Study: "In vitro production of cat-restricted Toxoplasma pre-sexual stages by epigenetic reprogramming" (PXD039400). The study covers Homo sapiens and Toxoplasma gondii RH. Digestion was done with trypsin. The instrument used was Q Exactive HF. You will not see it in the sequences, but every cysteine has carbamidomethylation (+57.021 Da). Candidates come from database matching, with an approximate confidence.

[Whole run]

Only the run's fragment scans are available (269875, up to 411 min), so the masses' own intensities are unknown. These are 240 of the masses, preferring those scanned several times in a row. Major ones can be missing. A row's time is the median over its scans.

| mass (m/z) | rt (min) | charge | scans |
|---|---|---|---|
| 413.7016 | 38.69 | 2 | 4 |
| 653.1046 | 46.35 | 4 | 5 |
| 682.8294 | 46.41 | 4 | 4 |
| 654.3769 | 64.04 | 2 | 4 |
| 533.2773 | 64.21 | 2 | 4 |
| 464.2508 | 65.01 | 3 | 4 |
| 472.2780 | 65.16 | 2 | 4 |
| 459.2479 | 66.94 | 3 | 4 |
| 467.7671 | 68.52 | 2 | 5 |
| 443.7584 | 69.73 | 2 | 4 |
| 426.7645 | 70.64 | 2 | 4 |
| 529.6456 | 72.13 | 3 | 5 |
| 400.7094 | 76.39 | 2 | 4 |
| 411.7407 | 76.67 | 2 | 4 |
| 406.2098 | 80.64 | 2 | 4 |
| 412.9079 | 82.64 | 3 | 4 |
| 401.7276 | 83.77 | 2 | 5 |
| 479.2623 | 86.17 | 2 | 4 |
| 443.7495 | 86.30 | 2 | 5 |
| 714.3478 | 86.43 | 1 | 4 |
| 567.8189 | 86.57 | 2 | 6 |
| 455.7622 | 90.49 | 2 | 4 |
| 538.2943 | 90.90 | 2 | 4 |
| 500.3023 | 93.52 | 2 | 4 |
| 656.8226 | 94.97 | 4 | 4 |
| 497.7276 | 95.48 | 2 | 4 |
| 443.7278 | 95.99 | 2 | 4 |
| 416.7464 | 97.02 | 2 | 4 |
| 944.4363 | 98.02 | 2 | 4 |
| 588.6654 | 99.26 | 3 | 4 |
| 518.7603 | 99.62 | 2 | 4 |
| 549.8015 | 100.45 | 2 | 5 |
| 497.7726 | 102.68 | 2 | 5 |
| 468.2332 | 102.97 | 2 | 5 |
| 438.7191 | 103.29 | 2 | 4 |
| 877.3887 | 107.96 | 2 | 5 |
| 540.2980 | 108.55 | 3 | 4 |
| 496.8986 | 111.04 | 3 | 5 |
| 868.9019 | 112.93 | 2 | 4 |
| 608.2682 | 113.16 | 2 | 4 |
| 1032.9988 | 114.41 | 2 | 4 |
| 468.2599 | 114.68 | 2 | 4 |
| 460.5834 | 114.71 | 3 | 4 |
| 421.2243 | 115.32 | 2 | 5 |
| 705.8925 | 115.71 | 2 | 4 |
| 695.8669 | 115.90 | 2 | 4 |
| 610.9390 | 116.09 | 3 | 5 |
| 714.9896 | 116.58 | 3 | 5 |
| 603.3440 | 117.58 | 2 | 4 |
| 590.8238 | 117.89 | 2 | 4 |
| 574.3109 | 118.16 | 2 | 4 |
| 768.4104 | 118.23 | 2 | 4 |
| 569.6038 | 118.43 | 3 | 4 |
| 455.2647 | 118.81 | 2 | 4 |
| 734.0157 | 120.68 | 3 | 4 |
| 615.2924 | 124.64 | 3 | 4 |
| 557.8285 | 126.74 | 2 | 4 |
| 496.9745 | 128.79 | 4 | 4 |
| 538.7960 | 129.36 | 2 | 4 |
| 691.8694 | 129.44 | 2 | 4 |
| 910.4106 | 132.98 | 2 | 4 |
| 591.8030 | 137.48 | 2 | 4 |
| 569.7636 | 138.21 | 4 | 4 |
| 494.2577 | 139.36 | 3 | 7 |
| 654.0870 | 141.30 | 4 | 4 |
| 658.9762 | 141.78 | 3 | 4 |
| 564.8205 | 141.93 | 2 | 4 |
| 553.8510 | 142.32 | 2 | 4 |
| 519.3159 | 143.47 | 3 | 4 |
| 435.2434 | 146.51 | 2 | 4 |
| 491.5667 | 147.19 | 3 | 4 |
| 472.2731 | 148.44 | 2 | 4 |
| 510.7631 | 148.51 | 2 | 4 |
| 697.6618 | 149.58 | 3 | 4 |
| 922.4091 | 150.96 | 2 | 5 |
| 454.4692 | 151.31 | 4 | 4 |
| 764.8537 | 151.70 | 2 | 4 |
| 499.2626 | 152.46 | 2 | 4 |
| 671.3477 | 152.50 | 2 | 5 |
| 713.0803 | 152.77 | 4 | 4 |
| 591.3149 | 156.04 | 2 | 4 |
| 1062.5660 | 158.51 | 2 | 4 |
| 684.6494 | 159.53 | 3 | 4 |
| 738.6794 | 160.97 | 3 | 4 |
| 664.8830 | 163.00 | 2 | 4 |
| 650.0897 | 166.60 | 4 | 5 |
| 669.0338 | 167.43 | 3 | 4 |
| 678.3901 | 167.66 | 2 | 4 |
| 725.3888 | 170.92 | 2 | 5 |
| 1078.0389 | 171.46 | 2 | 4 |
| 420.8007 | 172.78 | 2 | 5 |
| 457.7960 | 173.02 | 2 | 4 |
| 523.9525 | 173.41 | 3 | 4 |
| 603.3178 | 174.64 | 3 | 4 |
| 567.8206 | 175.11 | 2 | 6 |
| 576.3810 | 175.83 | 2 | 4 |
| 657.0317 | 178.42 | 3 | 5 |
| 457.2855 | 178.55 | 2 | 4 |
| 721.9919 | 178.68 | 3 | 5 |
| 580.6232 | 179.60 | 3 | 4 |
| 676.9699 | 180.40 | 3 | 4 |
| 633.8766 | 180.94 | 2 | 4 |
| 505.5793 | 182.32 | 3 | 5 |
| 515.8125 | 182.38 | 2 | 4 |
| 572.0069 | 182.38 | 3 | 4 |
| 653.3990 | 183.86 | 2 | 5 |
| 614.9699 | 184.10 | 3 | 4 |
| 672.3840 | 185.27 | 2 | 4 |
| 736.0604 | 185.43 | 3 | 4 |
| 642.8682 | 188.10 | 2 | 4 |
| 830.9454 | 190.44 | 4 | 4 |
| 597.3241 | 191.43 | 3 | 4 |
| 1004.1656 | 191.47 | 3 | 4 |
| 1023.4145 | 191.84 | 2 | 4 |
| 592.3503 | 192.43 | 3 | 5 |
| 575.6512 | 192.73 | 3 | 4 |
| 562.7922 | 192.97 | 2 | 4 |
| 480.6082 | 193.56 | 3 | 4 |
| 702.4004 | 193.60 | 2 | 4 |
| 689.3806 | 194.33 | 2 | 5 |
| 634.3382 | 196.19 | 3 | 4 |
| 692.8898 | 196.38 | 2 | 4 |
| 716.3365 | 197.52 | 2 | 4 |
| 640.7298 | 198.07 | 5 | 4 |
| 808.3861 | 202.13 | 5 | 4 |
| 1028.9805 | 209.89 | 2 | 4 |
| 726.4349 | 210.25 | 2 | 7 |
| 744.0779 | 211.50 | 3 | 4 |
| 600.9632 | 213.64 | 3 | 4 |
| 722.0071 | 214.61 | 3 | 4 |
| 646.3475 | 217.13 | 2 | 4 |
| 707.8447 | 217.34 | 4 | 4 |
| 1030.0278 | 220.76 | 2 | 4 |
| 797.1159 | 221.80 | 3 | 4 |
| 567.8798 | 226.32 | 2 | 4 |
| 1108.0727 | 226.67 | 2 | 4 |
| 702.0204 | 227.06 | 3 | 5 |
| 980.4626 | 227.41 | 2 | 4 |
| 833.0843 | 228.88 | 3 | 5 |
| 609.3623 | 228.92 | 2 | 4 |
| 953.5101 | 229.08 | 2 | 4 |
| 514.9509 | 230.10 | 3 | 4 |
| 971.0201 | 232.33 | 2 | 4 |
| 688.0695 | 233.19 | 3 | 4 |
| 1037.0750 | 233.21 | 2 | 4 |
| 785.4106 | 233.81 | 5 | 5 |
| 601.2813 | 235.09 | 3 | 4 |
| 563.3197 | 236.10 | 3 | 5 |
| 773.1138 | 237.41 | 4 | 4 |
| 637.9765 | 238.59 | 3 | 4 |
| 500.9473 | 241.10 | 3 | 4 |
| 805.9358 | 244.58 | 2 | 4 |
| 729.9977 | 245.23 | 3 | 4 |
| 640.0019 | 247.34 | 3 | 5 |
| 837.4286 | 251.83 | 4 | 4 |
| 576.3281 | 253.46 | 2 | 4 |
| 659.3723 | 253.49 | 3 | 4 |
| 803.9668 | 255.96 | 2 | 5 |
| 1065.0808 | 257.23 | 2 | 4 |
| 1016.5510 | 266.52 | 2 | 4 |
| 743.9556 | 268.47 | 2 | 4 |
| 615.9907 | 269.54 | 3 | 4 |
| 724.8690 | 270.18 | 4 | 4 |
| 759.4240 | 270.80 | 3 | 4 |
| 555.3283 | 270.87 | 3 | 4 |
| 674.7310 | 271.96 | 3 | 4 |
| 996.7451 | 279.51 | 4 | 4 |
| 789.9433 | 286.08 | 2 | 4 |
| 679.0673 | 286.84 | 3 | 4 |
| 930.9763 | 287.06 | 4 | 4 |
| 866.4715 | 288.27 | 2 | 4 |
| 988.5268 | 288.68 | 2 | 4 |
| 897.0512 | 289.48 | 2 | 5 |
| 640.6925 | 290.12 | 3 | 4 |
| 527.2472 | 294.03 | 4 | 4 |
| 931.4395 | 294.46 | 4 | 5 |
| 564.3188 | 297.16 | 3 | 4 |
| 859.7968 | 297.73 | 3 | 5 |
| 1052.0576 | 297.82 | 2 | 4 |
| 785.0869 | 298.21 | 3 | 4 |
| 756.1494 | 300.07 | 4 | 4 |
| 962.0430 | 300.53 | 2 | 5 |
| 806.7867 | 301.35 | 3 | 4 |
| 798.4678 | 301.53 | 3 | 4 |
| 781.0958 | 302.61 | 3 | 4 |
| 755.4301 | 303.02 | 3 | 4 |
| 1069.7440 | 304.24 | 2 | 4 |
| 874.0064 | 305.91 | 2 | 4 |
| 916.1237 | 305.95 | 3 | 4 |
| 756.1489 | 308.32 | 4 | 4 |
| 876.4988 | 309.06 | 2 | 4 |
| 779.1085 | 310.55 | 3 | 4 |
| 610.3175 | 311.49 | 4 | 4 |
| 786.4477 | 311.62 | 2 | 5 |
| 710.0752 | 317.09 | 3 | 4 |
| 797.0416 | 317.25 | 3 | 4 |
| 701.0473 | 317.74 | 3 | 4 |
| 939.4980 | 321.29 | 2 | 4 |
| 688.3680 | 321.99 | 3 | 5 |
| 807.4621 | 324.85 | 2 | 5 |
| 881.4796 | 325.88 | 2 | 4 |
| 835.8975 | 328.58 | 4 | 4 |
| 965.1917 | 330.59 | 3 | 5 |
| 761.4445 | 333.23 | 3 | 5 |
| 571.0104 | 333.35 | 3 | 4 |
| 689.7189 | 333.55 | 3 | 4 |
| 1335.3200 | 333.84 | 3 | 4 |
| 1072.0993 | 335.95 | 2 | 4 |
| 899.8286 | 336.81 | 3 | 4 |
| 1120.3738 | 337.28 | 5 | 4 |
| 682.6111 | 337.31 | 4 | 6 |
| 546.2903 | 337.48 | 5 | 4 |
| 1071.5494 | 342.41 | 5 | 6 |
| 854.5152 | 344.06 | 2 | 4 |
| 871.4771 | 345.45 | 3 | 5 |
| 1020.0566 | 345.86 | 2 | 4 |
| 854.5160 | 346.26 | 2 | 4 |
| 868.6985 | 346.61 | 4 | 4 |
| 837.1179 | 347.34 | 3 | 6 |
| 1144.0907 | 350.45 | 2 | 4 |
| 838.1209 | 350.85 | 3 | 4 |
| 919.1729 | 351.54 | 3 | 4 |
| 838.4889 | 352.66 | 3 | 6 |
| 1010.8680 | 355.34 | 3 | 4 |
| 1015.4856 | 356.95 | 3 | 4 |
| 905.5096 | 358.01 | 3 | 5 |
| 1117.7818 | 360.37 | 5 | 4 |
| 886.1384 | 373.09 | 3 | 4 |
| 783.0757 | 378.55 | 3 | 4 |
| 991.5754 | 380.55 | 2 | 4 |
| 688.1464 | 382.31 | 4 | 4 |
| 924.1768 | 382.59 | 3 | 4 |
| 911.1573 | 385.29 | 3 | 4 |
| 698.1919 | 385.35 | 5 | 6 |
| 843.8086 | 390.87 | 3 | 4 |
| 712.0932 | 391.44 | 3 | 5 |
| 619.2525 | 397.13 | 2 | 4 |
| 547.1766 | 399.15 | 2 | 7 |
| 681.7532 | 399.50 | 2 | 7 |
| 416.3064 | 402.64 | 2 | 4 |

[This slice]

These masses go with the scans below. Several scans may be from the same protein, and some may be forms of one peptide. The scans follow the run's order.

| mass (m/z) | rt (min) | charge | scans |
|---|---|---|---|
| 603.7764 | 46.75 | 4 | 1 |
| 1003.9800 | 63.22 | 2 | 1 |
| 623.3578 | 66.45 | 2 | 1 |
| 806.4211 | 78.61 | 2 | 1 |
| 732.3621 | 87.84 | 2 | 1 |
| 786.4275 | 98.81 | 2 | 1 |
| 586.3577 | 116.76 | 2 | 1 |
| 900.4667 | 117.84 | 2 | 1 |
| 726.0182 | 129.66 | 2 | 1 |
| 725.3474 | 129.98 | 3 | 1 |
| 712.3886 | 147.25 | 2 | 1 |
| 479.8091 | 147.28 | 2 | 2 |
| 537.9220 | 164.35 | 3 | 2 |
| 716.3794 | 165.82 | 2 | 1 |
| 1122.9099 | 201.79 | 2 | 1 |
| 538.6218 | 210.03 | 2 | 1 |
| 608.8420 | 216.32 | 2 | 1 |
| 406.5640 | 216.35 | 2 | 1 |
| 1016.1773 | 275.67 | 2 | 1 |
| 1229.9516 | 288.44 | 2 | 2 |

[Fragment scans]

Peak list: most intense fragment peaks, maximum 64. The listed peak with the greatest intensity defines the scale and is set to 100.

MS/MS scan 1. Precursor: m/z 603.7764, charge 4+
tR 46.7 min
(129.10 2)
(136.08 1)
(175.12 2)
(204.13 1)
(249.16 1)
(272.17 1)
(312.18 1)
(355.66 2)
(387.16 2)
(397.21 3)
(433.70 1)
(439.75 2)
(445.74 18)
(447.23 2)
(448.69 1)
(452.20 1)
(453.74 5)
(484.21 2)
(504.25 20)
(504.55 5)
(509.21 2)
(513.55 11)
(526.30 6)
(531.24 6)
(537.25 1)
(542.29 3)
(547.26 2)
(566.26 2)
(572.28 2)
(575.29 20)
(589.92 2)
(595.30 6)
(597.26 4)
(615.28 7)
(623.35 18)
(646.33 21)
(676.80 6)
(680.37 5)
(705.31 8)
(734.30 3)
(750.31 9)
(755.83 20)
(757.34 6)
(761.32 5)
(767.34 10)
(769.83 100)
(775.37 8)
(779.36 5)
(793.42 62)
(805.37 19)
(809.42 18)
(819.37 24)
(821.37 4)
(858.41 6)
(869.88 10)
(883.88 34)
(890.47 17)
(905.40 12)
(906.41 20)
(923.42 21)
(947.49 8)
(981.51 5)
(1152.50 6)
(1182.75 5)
Rank 1: RDDLDGEHREEGEVEAAGNTGR
Conf.: 99%
Not ruled out: n/a
Source protein: Bromodomain-containing protein (TGRH88_012800, A0A7J6KB01, Toxoplasma gondii)
Labelled peaks:
| m/z | ion |
|---|---|
| 175.12 | y1 |
| 447.23 | y4 |
| 504.25 | y5 |
| 575.29 | y6 |
| 646.33 | y7 |
| 775.37 | y8 |
| 387.16 | b3 |
| 615.28 | b5 |
| 676.80 | b11 2+ |
| 705.31 | b12 2+ |
| 769.83 | b13 2+ |
| 513.55 | b13 3+ |
| 819.37 | b14 2+ |
| 883.88 | b15 2+ |
| 597.26 | b5-H2O |
| 761.32 | b13-NH3 2+ |

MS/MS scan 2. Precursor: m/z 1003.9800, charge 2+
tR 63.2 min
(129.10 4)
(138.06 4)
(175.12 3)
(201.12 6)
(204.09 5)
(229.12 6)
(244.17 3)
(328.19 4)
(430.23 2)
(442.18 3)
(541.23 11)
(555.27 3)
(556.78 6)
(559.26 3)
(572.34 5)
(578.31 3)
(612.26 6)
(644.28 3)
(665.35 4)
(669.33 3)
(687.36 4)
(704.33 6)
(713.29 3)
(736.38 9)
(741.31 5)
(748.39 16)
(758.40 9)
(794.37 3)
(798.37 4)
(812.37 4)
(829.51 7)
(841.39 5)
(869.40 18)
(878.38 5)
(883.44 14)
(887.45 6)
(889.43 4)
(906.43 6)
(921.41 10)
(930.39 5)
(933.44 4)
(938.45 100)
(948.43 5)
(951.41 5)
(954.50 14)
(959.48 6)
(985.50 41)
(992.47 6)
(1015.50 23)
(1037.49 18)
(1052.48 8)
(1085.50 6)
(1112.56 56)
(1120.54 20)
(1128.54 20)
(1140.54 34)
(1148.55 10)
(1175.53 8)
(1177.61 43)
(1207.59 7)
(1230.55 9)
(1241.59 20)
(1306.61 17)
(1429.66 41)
Rank 1: MATSSVSTTGEAFASSSGTVK selected as M+1
Conf.: 90%
Not ruled out: n/a
Source protein: Bromodomain-containing protein (TGRH88_012800, A0A7J6KB01, Toxoplasma gondii)
Labelled peaks:
| m/z | ion |
|---|---|
| 578.31 | y6 |
| 665.35 | y7 |
| 736.38 | y8 |
| 883.44 | y9 |
| 954.50 | y10 |
| 1140.54 | y12 |
| 1241.59 | y13 |
| 1429.66 | y15 |
| 129.10 | y1-H2O |
| 559.26 | b6-H2O |

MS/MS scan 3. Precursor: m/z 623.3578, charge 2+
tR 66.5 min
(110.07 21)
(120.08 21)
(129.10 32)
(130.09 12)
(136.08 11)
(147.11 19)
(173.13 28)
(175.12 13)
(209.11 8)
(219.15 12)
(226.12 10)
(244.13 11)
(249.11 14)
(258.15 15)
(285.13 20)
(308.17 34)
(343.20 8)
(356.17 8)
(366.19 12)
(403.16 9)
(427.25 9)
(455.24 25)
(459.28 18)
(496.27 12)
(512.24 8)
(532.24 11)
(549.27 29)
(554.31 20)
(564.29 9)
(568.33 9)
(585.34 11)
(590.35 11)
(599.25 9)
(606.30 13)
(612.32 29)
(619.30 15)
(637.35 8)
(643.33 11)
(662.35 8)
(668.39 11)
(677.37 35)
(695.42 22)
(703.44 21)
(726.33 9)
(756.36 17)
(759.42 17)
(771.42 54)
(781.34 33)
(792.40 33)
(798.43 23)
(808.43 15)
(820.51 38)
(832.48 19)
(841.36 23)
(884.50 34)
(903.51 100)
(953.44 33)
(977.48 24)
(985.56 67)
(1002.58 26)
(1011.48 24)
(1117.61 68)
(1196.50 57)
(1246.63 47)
Rank 1: KDVAELTASALK
Conf.: 99%
Not ruled out: n/a
Source protein: Putative transmembrane protein (BN1205_050440, B6KUH0, Toxoplasma gondii)
Labelled peaks:
| m/z | ion |
|---|---|
| 147.11 | y1 |
| 590.35 | y6 |
| 703.44 | y7 |
| 832.48 | y8 |
| 903.51 | y9 |
| 1002.58 | y10 |
| 1117.61 | y11 |
| 244.13 | b2 |
| 343.20 | b3 |
| 129.10 | y1-H2O |
| 130.09 | y1-NH3 |
| 985.56 | y10-NH3 |
| 226.12 | b2-H2O |

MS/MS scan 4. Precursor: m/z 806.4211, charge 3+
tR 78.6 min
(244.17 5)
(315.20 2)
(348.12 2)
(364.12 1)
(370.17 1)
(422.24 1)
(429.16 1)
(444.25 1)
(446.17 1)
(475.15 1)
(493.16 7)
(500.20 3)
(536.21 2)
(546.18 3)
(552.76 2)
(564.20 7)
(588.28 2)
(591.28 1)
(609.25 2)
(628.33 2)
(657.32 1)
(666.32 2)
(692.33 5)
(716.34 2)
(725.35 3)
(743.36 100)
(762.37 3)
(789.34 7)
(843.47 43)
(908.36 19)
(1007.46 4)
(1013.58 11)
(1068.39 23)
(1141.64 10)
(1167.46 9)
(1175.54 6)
Rank 1: ASGPGSSHPTAGPAVGAGLPSSVAVGAR selected as M+2
Conf.: 90%
Not ruled out: n/a
Source protein: Bromodomain-containing protein (TGRH88_012800, A0A7J6KB01, Toxoplasma gondii)
Labelled peaks:
| m/z | ion |
|---|---|
| 843.47 | y9 |
| 422.24 | y9 2+ |
| 1013.58 | y11 |
| 1141.64 | y13 |
| 370.17 | b5 |
| 1007.46 | b12 |
| 552.76 | b13 2+ |
| 1175.54 | b14 |
| 588.28 | b14 2+ |
| 666.32 | b16 2+ |
| 657.32 | b16-H2O 2+ |

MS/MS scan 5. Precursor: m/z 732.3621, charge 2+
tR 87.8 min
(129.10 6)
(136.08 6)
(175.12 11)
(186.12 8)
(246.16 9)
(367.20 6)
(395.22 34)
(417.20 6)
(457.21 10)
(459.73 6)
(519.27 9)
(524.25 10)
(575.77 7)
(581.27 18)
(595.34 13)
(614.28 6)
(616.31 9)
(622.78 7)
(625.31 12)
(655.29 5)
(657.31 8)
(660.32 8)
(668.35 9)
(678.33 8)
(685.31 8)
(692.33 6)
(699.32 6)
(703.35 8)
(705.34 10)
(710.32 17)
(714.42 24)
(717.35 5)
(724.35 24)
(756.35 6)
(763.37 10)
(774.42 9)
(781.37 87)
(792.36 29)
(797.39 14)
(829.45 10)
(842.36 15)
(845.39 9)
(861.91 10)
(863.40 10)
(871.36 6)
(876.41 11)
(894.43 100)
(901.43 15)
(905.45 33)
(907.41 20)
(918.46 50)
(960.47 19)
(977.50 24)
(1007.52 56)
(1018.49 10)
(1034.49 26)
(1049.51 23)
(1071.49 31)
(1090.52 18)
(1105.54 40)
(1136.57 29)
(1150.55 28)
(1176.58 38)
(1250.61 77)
Rank 1: NVNEIIAEGYDAR
Conf.: 99%
Not ruled out: n/a
Source protein: Bromodomain-containing protein (TGRH88_012800, A0A7J6KB01, Toxoplasma gondii)
Labelled peaks:
| m/z | ion |
|---|---|
| 175.12 | y1 |
| 246.16 | y2 |
| 524.25 | y4 |
| 581.27 | y5 |
| 710.32 | y6 |
| 894.43 | y8 |
| 1007.52 | y9 |
| 1136.57 | y10 |
| 1250.61 | y11 |
| 457.21 | b4 |
| 186.12 | a2 |
| 136.08 | Imm-Y |

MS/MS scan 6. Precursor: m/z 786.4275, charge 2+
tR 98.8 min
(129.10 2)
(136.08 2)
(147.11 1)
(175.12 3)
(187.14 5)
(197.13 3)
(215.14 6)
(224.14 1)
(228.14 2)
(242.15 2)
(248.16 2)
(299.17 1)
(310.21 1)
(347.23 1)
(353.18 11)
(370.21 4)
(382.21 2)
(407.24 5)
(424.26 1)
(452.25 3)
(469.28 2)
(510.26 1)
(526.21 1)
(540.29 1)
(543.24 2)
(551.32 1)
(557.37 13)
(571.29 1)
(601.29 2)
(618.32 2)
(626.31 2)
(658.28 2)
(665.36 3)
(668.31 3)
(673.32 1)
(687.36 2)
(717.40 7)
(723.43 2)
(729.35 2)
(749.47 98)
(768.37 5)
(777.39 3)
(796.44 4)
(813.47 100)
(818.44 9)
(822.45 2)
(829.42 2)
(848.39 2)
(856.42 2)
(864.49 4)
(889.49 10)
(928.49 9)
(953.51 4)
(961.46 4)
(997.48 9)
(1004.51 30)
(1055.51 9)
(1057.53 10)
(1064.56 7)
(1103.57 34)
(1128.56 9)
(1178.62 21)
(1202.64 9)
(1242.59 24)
Rank 1: QLQVVDATCPLVTK
Conf.: 99%
Not ruled out: n/a
Source protein: 4-hydroxy-3-methylbut-2-enyl diphosphate reductase (TGVEG_227420, V5BBA3, Toxoplasma gondii)
Labelled peaks:
| m/z | ion |
|---|---|
| 147.11 | y1 |
| 248.16 | y2 |
| 347.23 | y3 |
| 557.37 | y5 |
| 717.40 | y6 |
| 818.44 | y7 |
| 889.49 | y8 |
| 1004.51 | y9 |
| 1103.57 | y10 |
| 1202.64 | y11 |
| 242.15 | b2 |
| 370.21 | b3 |
| 469.28 | b4 |
| 129.10 | y1-H2O |
| 224.14 | b2-H2O |
| 353.18 | b3-NH3 |
| 452.25 | b4-NH3 |
| 551.32 | b5-NH3 |
| 665.36 | b6-H2O |
| 997.48 | b9-H2O |
| 310.21 | PLV internal |

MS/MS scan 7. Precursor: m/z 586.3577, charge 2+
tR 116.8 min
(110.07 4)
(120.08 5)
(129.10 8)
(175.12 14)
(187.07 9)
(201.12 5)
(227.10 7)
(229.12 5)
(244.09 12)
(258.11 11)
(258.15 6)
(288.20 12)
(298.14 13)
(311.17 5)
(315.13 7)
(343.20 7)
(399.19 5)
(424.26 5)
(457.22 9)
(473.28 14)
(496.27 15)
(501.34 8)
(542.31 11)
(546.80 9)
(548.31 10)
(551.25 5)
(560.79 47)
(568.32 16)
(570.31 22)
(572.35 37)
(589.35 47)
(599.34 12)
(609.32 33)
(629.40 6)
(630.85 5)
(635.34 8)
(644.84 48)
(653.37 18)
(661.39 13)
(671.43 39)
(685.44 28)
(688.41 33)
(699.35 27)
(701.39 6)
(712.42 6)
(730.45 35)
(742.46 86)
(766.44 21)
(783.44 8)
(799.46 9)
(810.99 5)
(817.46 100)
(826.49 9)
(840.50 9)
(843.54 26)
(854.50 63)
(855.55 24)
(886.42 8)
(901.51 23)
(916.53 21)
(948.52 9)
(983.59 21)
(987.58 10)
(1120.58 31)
Rank 1: QTVLTQLIQK
Conf.: 90%
Not ruled out: n/a
Source protein: Putative transmembrane protein (BN1205_050440, B6KUH0, Toxoplasma gondii)
Labelled peaks:
| m/z | ion |
|---|---|
| 501.34 | y4 |
| 629.40 | y5 |
| 730.45 | y6 |
| 843.54 | y7 |
| 129.10 | y1-H2O |
| 258.15 | y2-NH3 |
| 826.49 | y7-NH3 |
| 311.17 | b3-H2O |
| 424.26 | b4-H2O |
| 653.37 | b6-H2O |
| 766.44 | b7-H2O |
Looks chimeric with: DAAVEVPAFVR, charge 2, m/z 587.32; its peaks: y1 175.12, b2 187.07, b3 258.11, y5 589.35, y6 688.41, y7 817.46, y8 916.53

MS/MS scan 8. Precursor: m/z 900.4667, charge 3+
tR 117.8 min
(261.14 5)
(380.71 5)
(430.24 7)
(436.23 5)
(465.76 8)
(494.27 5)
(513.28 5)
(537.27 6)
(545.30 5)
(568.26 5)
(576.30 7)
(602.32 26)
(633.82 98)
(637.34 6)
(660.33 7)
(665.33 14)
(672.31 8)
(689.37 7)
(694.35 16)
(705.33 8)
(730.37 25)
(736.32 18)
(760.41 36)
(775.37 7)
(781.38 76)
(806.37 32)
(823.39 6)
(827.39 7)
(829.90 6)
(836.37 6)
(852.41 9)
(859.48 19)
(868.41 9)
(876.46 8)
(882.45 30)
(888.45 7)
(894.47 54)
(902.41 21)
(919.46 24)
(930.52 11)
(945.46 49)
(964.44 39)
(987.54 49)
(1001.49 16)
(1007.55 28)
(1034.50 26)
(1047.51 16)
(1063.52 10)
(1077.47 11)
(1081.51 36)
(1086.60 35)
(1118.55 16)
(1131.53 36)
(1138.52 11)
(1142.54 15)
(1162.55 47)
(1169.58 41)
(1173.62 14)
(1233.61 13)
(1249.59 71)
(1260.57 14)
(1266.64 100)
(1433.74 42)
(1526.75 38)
Rank 1: AHGAVGPVAVAGVSPYPPAVGDGAPSDVGK
Conf.: 90%
Not ruled out: n/a
Source protein: Bromodomain-containing protein (TGRH88_012800, A0A7J6KB01, Toxoplasma gondii)
Labelled peaks:
| m/z | ion |
|---|---|
| 602.32 | y6 |
| 730.37 | y8 |
| 902.41 | y10 |
| 1001.49 | y11 |
| 1169.58 | y13 |
| 1266.64 | y14 |
| 633.82 | y14 2+ |
| 1526.75 | y16 |
| 436.23 | b5 |
| 689.37 | b8 |
| 760.41 | b9 |
| 380.71 | b9 2+ |
| 859.48 | b10 |
| 430.24 | b10 2+ |
| 930.52 | b11 |
| 465.76 | b11 2+ |
| 987.54 | b12 |
| 494.27 | b12 2+ |
| 1086.60 | b13 |
| 1173.62 | b14 |
| 1433.74 | b16 |
| 827.39 | y9-H2O |
| 576.30 | y13-H2O 2+ |
| 1249.59 | y14-NH3 |
| 894.47 | p-H2O 3+ |
| 537.27 | PPAVGD internal |

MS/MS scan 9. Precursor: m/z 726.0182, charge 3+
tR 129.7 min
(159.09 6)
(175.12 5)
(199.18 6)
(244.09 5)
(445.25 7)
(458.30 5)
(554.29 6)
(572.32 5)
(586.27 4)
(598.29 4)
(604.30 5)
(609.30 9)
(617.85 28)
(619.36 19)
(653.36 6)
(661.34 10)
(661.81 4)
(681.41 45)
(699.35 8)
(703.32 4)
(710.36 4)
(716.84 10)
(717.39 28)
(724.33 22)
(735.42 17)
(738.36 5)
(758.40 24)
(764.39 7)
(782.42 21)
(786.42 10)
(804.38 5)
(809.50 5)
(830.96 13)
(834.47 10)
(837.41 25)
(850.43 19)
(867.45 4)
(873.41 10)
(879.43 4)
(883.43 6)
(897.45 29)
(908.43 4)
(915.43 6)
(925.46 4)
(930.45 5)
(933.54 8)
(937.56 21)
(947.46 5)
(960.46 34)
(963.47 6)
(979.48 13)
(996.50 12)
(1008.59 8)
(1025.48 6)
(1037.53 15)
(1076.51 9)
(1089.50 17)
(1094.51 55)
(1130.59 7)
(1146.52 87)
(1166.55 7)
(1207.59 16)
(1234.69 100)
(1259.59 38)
Rank 1: AAWQAASTQLGESDGEFHLR selected as M+2
Conf.: 90%
Not ruled out: n/a
Source protein: Putative transmembrane protein (BN1205_050440, B6KUH0, Toxoplasma gondii)
Labelled peaks:
| m/z | ion |
|---|---|
| 175.12 | y1 |
| 572.32 | y4 |
| 758.40 | y6 |
| 873.41 | y7 |
| 960.46 | y8 |
| 1089.50 | y9 |
| 1146.52 | y10 |
| 1259.59 | y11 |
| 915.43 | b9 |
| 159.09 | Imm-W |

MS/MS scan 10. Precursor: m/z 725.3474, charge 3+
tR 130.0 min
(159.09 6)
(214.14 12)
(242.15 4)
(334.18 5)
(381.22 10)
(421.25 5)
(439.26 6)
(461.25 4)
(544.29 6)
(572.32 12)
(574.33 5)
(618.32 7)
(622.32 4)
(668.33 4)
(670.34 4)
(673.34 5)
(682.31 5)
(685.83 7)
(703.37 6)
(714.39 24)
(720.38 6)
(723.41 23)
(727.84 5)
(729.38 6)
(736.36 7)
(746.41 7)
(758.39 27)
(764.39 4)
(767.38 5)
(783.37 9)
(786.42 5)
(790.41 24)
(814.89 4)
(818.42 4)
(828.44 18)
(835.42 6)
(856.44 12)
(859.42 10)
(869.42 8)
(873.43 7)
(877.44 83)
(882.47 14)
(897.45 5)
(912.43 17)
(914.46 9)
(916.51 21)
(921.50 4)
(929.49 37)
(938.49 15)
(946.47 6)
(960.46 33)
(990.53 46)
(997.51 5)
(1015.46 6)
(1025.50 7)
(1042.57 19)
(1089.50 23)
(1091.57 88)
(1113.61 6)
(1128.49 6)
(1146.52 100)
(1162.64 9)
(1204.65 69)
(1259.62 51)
Rank 1: AAWQAASTQLGESDGEFHLR
Conf.: 90%
Not ruled out: n/a
Source protein: Putative transmembrane protein (BN1205_050440, B6KUH0, Toxoplasma gondii)
Labelled peaks:
| m/z | ion |
|---|---|
| 758.39 | y6 |
| 873.43 | y7 |
| 960.46 | y8 |
| 1089.50 | y9 |
| 1146.52 | y10 |
| 1259.62 | y11 |
| 859.42 | y16 2+ |
| 1128.49 | y10-H2O |
| 685.83 | y12-NH3 2+ |
| 814.89 | y15-H2O 2+ |
| 159.09 | Imm-W |

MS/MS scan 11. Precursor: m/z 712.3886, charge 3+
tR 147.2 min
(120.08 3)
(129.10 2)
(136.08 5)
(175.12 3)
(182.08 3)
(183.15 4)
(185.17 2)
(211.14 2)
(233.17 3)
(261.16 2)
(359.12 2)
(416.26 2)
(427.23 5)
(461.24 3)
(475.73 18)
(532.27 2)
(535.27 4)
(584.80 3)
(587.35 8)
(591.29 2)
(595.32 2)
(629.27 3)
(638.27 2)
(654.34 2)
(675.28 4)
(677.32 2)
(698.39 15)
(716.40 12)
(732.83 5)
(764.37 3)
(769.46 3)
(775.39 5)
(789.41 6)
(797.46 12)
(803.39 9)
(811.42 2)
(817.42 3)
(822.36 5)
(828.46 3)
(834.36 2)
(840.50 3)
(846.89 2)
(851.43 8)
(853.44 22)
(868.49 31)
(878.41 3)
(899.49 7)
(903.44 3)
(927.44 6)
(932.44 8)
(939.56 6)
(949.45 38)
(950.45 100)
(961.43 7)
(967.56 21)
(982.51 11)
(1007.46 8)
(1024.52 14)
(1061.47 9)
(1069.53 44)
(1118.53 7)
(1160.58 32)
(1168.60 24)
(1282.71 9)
Rank 1: RLEELGVAVVSEHEGILER
Conf.: 99%
Not ruled out: n/a
Source protein: 4-hydroxy-3-methylbut-2-enyl diphosphate reductase (TGVEG_227420, V5BBA3, Toxoplasma gondii)
Labelled peaks:
| m/z | ion |
|---|---|
| 175.12 | y1 |
| 587.35 | y5 |
| 716.40 | y6 |
| 427.23 | y7 2+ |
| 982.51 | y8 |
| 1069.53 | y9 |
| 535.27 | y9 2+ |
| 1168.60 | y10 |
| 584.80 | y10 2+ |
| 698.39 | b6 |
| 797.46 | b7 |
| 868.49 | b8 |
| 967.56 | b9 |
| 1282.71 | b12 |
| 769.46 | a7 |
| 840.50 | a8 |
| 939.56 | a9 |

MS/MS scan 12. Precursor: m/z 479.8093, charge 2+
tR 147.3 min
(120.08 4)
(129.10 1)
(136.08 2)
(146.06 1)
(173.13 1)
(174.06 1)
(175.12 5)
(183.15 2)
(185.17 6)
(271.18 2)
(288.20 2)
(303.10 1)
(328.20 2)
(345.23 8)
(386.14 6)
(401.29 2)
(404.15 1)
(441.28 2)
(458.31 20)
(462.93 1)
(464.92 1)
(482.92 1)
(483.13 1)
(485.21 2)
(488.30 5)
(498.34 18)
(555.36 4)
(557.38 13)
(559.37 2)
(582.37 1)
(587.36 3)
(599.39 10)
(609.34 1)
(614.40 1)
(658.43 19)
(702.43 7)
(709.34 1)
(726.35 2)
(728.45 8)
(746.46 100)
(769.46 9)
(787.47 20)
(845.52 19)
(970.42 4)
Rank 1: IVFTPILR
Conf.: 99%
Not ruled out: n/a
Source protein: Bromodomain-containing protein (TGRH88_012800, A0A7J6KB01, Toxoplasma gondii)
Labelled peaks:
| m/z | ion |
|---|---|
| 175.12 | y1 |
| 288.20 | y2 |
| 401.29 | y3 |
| 498.34 | y4 |
| 599.39 | y5 |
| 746.46 | y6 |
| 845.52 | y7 |
| 271.18 | y2-NH3 |
| 582.37 | y5-NH3 |
| 728.45 | y6-H2O |
| 185.17 | a2 |
| 120.08 | Imm-F |

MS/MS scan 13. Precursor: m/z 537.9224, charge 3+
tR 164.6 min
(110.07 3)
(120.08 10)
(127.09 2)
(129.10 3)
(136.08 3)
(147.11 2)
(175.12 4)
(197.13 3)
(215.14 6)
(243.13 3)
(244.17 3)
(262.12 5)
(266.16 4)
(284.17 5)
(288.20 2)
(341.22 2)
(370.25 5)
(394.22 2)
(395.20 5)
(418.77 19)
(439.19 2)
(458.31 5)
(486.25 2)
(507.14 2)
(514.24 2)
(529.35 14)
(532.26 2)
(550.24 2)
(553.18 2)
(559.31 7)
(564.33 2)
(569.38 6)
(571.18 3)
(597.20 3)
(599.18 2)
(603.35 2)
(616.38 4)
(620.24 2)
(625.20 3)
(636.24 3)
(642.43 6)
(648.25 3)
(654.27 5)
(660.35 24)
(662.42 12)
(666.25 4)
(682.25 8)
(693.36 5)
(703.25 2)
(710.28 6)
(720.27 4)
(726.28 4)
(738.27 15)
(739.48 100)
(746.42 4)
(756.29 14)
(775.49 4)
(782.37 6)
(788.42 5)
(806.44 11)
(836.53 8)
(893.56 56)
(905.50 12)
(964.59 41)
Rank 1: unidentified

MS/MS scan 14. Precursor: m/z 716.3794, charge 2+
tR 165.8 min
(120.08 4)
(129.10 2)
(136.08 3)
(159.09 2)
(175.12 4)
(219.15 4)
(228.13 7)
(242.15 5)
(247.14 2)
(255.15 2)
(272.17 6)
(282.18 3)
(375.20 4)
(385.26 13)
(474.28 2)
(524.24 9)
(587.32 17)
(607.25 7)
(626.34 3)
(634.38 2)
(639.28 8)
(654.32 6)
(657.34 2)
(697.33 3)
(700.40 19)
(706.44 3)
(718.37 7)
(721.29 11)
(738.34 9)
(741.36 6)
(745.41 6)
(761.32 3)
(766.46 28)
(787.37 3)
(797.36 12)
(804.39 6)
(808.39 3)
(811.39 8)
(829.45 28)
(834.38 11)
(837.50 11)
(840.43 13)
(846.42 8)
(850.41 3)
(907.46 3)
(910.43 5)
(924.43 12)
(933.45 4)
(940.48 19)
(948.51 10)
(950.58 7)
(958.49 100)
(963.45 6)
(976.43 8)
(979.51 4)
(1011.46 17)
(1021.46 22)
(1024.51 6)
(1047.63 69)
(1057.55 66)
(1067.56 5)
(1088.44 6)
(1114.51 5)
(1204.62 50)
Rank 1: GAVFVEEISDIPR
Conf.: 99%
Not ruled out: n/a
Source protein: 4-hydroxy-3-methylbut-2-enyl diphosphate reductase (TGVEG_227420, V5BBA3, Toxoplasma gondii)
Labelled peaks:
| m/z | ion |
|---|---|
| 175.12 | y1 |
| 272.17 | y2 |
| 385.26 | y3 |
| 587.32 | y5 |
| 700.40 | y6 |
| 829.45 | y7 |
| 958.49 | y8 |
| 1057.55 | y9 |
| 1204.62 | y10 |
| 228.13 | b3 |
| 375.20 | b4 |
| 474.28 | b5 |
| 255.15 | y2-NH3 |
| 940.48 | y8-H2O |
| 219.15 | VF-CO internal |
| 247.14 | VF internal |
| 120.08 | Imm-F |

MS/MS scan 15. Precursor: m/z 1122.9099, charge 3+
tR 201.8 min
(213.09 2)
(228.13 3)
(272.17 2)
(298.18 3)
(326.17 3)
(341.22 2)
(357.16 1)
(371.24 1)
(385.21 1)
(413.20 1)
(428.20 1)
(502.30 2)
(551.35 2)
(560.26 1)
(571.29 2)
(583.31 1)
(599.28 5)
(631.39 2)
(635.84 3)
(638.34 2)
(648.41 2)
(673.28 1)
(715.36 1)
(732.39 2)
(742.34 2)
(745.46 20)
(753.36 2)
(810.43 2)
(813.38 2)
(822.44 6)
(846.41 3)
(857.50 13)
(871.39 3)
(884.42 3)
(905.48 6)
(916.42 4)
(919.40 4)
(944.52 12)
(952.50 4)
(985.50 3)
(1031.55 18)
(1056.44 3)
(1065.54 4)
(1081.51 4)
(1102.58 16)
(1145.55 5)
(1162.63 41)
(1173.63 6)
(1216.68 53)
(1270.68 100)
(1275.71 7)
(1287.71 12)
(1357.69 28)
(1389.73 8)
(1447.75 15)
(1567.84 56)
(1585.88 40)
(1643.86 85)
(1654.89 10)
Rank 1: GVALPEATAGSQEAEAGTASPLSPAASSPEFLVPR selected as M+1
Conf.: 90%
Not ruled out: n/a
Source protein: Bromodomain-containing protein (TGRH88_012800, A0A7J6KB01, Toxoplasma gondii)
Labelled peaks:
| m/z | ion |
|---|---|
| 272.17 | y2 |
| 371.24 | y3 |
| 631.39 | y5 |
| 857.50 | y7 |
| 944.52 | y8 |
| 1031.55 | y9 |
| 1102.58 | y10 |
| 1173.63 | y11 |
| 1270.68 | y12 |
| 635.84 | y12 2+ |
| 1357.69 | y13 |
| 1567.84 | y15 |
| 1654.89 | y16 |
| 228.13 | b3 |
| 341.22 | b4 |
| 638.34 | b7 |
| 810.43 | b9 |
| 905.48 | y18-NH3 2+ |
| 298.18 | SPL internal |
| 385.21 | SPLS internal |

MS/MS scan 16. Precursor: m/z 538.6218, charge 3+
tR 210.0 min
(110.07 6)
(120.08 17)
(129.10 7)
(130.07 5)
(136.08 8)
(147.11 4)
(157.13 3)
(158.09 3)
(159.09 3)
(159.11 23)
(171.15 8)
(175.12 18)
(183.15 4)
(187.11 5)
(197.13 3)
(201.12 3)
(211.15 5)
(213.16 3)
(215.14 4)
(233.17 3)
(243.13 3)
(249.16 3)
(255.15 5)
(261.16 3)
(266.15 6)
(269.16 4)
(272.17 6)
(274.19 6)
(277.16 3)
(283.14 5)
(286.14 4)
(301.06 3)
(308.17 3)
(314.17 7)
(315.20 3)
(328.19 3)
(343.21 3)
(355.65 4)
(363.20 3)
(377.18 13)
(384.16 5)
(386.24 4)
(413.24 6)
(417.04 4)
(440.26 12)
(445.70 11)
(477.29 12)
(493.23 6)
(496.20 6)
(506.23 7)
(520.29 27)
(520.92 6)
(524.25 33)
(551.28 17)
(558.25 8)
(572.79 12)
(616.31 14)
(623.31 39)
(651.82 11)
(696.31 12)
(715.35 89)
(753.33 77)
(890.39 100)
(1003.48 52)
Rank 1: VVLAEVLHGFDCVR
Conf.: 99%
Not ruled out: n/a
Source protein: Bromodomain-containing protein (TGRH88_012800, A0A7J6KB01, Toxoplasma gondii)
Labelled peaks:
| m/z | ion |
|---|---|
| 175.12 | y1 |
| 274.19 | y2 |
| 696.31 | y5 |
| 753.33 | y6 |
| 890.39 | y7 |
| 445.70 | y7 2+ |
| 1003.48 | y8 |
| 616.31 | y10 2+ |
| 651.82 | y11 2+ |
| 158.09 | y1-NH3 |
| 493.23 | y8-H2O 2+ |
| 171.15 | a2 |
| 213.16 | VL internal |
| 308.17 | LHG internal |
| 314.17 | LAE internal |
| 110.07 | Imm-H |
| 120.08 | Imm-F |

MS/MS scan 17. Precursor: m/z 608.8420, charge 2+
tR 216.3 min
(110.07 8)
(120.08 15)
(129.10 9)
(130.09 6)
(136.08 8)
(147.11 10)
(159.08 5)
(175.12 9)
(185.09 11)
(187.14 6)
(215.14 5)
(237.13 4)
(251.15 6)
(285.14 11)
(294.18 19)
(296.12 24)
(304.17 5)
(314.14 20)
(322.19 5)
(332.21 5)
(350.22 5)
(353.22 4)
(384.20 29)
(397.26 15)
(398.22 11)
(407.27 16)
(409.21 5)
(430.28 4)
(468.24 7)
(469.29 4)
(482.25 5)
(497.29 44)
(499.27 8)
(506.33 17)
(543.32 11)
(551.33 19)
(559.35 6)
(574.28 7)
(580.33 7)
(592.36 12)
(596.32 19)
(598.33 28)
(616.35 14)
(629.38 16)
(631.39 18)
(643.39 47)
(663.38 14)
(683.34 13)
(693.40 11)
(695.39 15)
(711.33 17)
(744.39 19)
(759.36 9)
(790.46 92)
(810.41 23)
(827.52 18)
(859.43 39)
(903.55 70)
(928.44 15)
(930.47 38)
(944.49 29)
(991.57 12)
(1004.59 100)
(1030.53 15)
Rank 1: DPTLFHVLFK
Conf.: 99%
Not ruled out: n/a
Source protein: Putative transmembrane protein (BN1205_050440, B6KUH0, Toxoplasma gondii)
Labelled peaks:
| m/z | ion |
|---|---|
| 147.11 | y1 |
| 294.18 | y2 |
| 407.27 | y3 |
| 506.33 | y4 |
| 643.39 | y5 |
| 790.46 | y6 |
| 903.55 | y7 |
| 1004.59 | y8 |
| 551.33 | y9 2+ |
| 314.14 | b3 |
| 810.41 | b7 |
| 129.10 | y1-H2O |
| 130.09 | y1-NH3 |
| 296.12 | b3-H2O |
| 409.21 | b4-H2O |
| 185.09 | a2 |
| 187.14 | TL-CO internal |
| 215.14 | TL internal |
| 237.13 | HV internal |
| 285.14 | FH internal |
| 350.22 | HVL internal |
| 384.20 | FHV internal |
| 398.22 | LFH internal |
| 497.29 | LFHV internal |
| 499.27 | TLFH internal |
| 596.32 | PTLFH internal |
| 695.39 | PTLFHV internal |
| 110.07 | Imm-H |
| 120.08 | Imm-F |

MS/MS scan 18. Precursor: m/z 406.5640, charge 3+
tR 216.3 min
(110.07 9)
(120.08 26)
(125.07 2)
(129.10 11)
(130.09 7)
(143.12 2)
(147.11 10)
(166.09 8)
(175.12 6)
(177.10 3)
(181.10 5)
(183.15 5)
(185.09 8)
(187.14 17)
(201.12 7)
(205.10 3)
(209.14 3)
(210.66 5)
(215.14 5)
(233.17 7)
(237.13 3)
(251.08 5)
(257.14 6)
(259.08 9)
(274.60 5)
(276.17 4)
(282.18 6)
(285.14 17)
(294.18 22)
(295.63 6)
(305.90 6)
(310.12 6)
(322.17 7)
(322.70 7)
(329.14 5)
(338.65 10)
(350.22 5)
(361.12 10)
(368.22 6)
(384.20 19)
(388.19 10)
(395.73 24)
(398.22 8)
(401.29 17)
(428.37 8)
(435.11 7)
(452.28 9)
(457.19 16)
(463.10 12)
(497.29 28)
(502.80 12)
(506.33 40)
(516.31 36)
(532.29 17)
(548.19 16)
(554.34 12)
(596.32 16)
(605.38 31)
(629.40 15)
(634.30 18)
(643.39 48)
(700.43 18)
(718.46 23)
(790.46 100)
Rank 1: DPTLFHVLFK selected as M+1
Conf.: 99%
Not ruled out: n/a
Source protein: Putative transmembrane protein (BN1205_050440, B6KUH0, Toxoplasma gondii)
Labelled peaks:
| m/z | ion |
|---|---|
| 147.11 | y1 |
| 294.18 | y2 |
| 506.33 | y4 |
| 643.39 | y5 |
| 790.46 | y6 |
| 395.73 | y6 2+ |
| 452.28 | y7 2+ |
| 502.80 | y8 2+ |
| 129.10 | y1-H2O |
| 130.09 | y1-NH3 |
| 276.17 | y2-H2O |
| 185.09 | a2 |
| 350.22 | HVL internal |
| 384.20 | FHV internal |
| 497.29 | LFHV internal |
| 596.32 | PTLFH internal |
| 110.07 | Imm-H |
| 120.08 | Imm-F |

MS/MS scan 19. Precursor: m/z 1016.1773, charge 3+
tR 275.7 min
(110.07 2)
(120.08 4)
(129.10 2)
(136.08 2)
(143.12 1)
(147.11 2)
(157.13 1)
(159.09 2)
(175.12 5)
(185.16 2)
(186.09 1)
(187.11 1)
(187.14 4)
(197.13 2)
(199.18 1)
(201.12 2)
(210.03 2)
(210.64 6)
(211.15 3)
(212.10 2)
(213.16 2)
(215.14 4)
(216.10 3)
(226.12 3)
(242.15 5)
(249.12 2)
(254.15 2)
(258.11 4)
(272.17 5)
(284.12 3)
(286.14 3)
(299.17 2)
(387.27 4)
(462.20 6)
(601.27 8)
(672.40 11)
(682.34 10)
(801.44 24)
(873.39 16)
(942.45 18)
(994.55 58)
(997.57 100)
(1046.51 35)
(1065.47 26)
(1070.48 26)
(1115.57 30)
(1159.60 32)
Rank 1: unknown

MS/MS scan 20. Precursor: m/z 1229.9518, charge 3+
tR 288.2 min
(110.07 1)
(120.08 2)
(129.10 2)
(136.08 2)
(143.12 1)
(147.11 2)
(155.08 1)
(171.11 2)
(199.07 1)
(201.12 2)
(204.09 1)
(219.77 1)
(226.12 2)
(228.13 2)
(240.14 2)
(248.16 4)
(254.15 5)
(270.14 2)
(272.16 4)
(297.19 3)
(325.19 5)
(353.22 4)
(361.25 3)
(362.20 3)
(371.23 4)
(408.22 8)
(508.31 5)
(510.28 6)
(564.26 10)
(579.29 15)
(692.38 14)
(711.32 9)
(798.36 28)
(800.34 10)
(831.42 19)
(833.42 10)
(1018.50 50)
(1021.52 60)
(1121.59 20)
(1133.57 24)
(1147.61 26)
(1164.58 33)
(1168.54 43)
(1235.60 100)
Rank 1: NHVEVIGTQGEAPGAVTVVESVEDVEQLSFSDSQK selected as M+3
Conf.: 90%
Not ruled out: n/a
Source protein: 4-hydroxy-3-methylbut-2-enyl diphosphate reductase (TGVEG_227420, V5BBA3, Toxoplasma gondii)
Labelled peaks:
| m/z | ion |
|---|---|
| 147.11 | y1 |
| 362.20 | y3 |
| 564.26 | y5 |
| 711.32 | y6 |
| 798.36 | y7 |
| 1168.54 | y10 |
| 579.29 | b5 |
| 692.38 | b6 |
| 1164.58 | b11 |
| 1235.60 | b12 |
| 129.10 | y1-H2O |
| 833.42 | b8-NH3 |
| 1018.50 | b10-NH3 |
| 143.12 | IG-CO internal |
| 155.08 | PG internal |
| 171.11 | IG internal |
| 201.12 | VT internal |
| 226.12 | APG internal |
| 228.13 | GAV internal |
| 254.15 | IGT-H2O internal |
| 272.16 | IGT internal |
| 325.19 | PGAV internal |
| 371.23 | VIGT internal |
| 110.07 | Imm-H |
| 120.08 | Imm-F |

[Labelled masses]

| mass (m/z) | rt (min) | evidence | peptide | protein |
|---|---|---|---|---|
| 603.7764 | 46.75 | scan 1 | RDDLDGEHREEGEVEAAGNTGR | Bromodomain-containing protein (A0A7J6KB01) |
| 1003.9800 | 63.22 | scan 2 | MATSSVSTTGEAFASSSGTVK selected as M+1 | Bromodomain-containing protein (A0A7J6KB01) |
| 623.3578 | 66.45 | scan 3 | KDVAELTASALK | Putative transmembrane protein (B6KUH0) |
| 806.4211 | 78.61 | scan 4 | ASGPGSSHPTAGPAVGAGLPSSVAVGAR selected as M+2 | Bromodomain-containing protein (A0A7J6KB01) |
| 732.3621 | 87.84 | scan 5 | NVNEIIAEGYDAR | Bromodomain-containing protein (A0A7J6KB01) |
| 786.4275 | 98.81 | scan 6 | QLQVVDATCPLVTK | 4-hydroxy-3-methylbut-2-enyl diphosphate reductase (V5BBA3) |
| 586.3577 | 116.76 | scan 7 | QTVLTQLIQK | Putative transmembrane protein (B6KUH0) |
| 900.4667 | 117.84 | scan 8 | AHGAVGPVAVAGVSPYPPAVGDGAPSDVGK | Bromodomain-containing protein (A0A7J6KB01) |
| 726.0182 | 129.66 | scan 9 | AAWQAASTQLGESDGEFHLR selected as M+2 | Putative transmembrane protein (B6KUH0) |
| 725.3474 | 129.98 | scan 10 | AAWQAASTQLGESDGEFHLR | Putative transmembrane protein (B6KUH0) |
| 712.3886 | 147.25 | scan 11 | RLEELGVAVVSEHEGILER | 4-hydroxy-3-methylbut-2-enyl diphosphate reductase (V5BBA3) |
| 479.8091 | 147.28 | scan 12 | IVFTPILR | Bromodomain-containing protein (A0A7J6KB01) |
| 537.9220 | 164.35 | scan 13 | unknown | - |
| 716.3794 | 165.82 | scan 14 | GAVFVEEISDIPR | 4-hydroxy-3-methylbut-2-enyl diphosphate reductase (V5BBA3) |
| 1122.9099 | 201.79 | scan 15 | GVALPEATAGSQEAEAGTASPLSPAASSPEFLVPR selected as M+1 | Bromodomain-containing protein (A0A7J6KB01) |
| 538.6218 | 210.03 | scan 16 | VVLAEVLHGFDCVR | Bromodomain-containing protein (A0A7J6KB01) |
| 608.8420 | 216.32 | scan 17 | DPTLFHVLFK | Putative transmembrane protein (B6KUH0) |
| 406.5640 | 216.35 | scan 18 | DPTLFHVLFK selected as M+1 | Putative transmembrane protein (B6KUH0) |
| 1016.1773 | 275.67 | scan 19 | unknown | - |
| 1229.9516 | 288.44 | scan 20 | NHVEVIGTQGEAPGAVTVVESVEDVEQLSFSDSQK selected as M+3 | 4-hydroxy-3-methylbut-2-enyl diphosphate reductase (V5BBA3) |

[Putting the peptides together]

- Scans 1, 2, 4, 5, 8, 12, 15 and 16: 8 peptides of Bromodomain-containing protein (TGRH88_012800, A0A7J6KB01, Toxoplasma gondii). These scans cover residues 69-124, 196-209, 492-499, 967-996, 1105-1132, 1207-1228 and 1341-1353 of its 1354 residues.
- Scans 3, 7, 9, 10, 17 and 18: 4 peptides of Putative transmembrane protein (BN1205_050440, B6KUH0, Toxoplasma gondii). These scans cover residues 175-194, 284-295 and 339-358 of its 404 residues.
- Scans 6, 11, 14 and 20: 4 peptides of 4-hydroxy-3-methylbut-2-enyl diphosphate reductase (TGVEG_227420, V5BBA3, Toxoplasma gondii). These scans cover residues 435-447, 470-483, 505-539 and 660-678 of its 715 residues.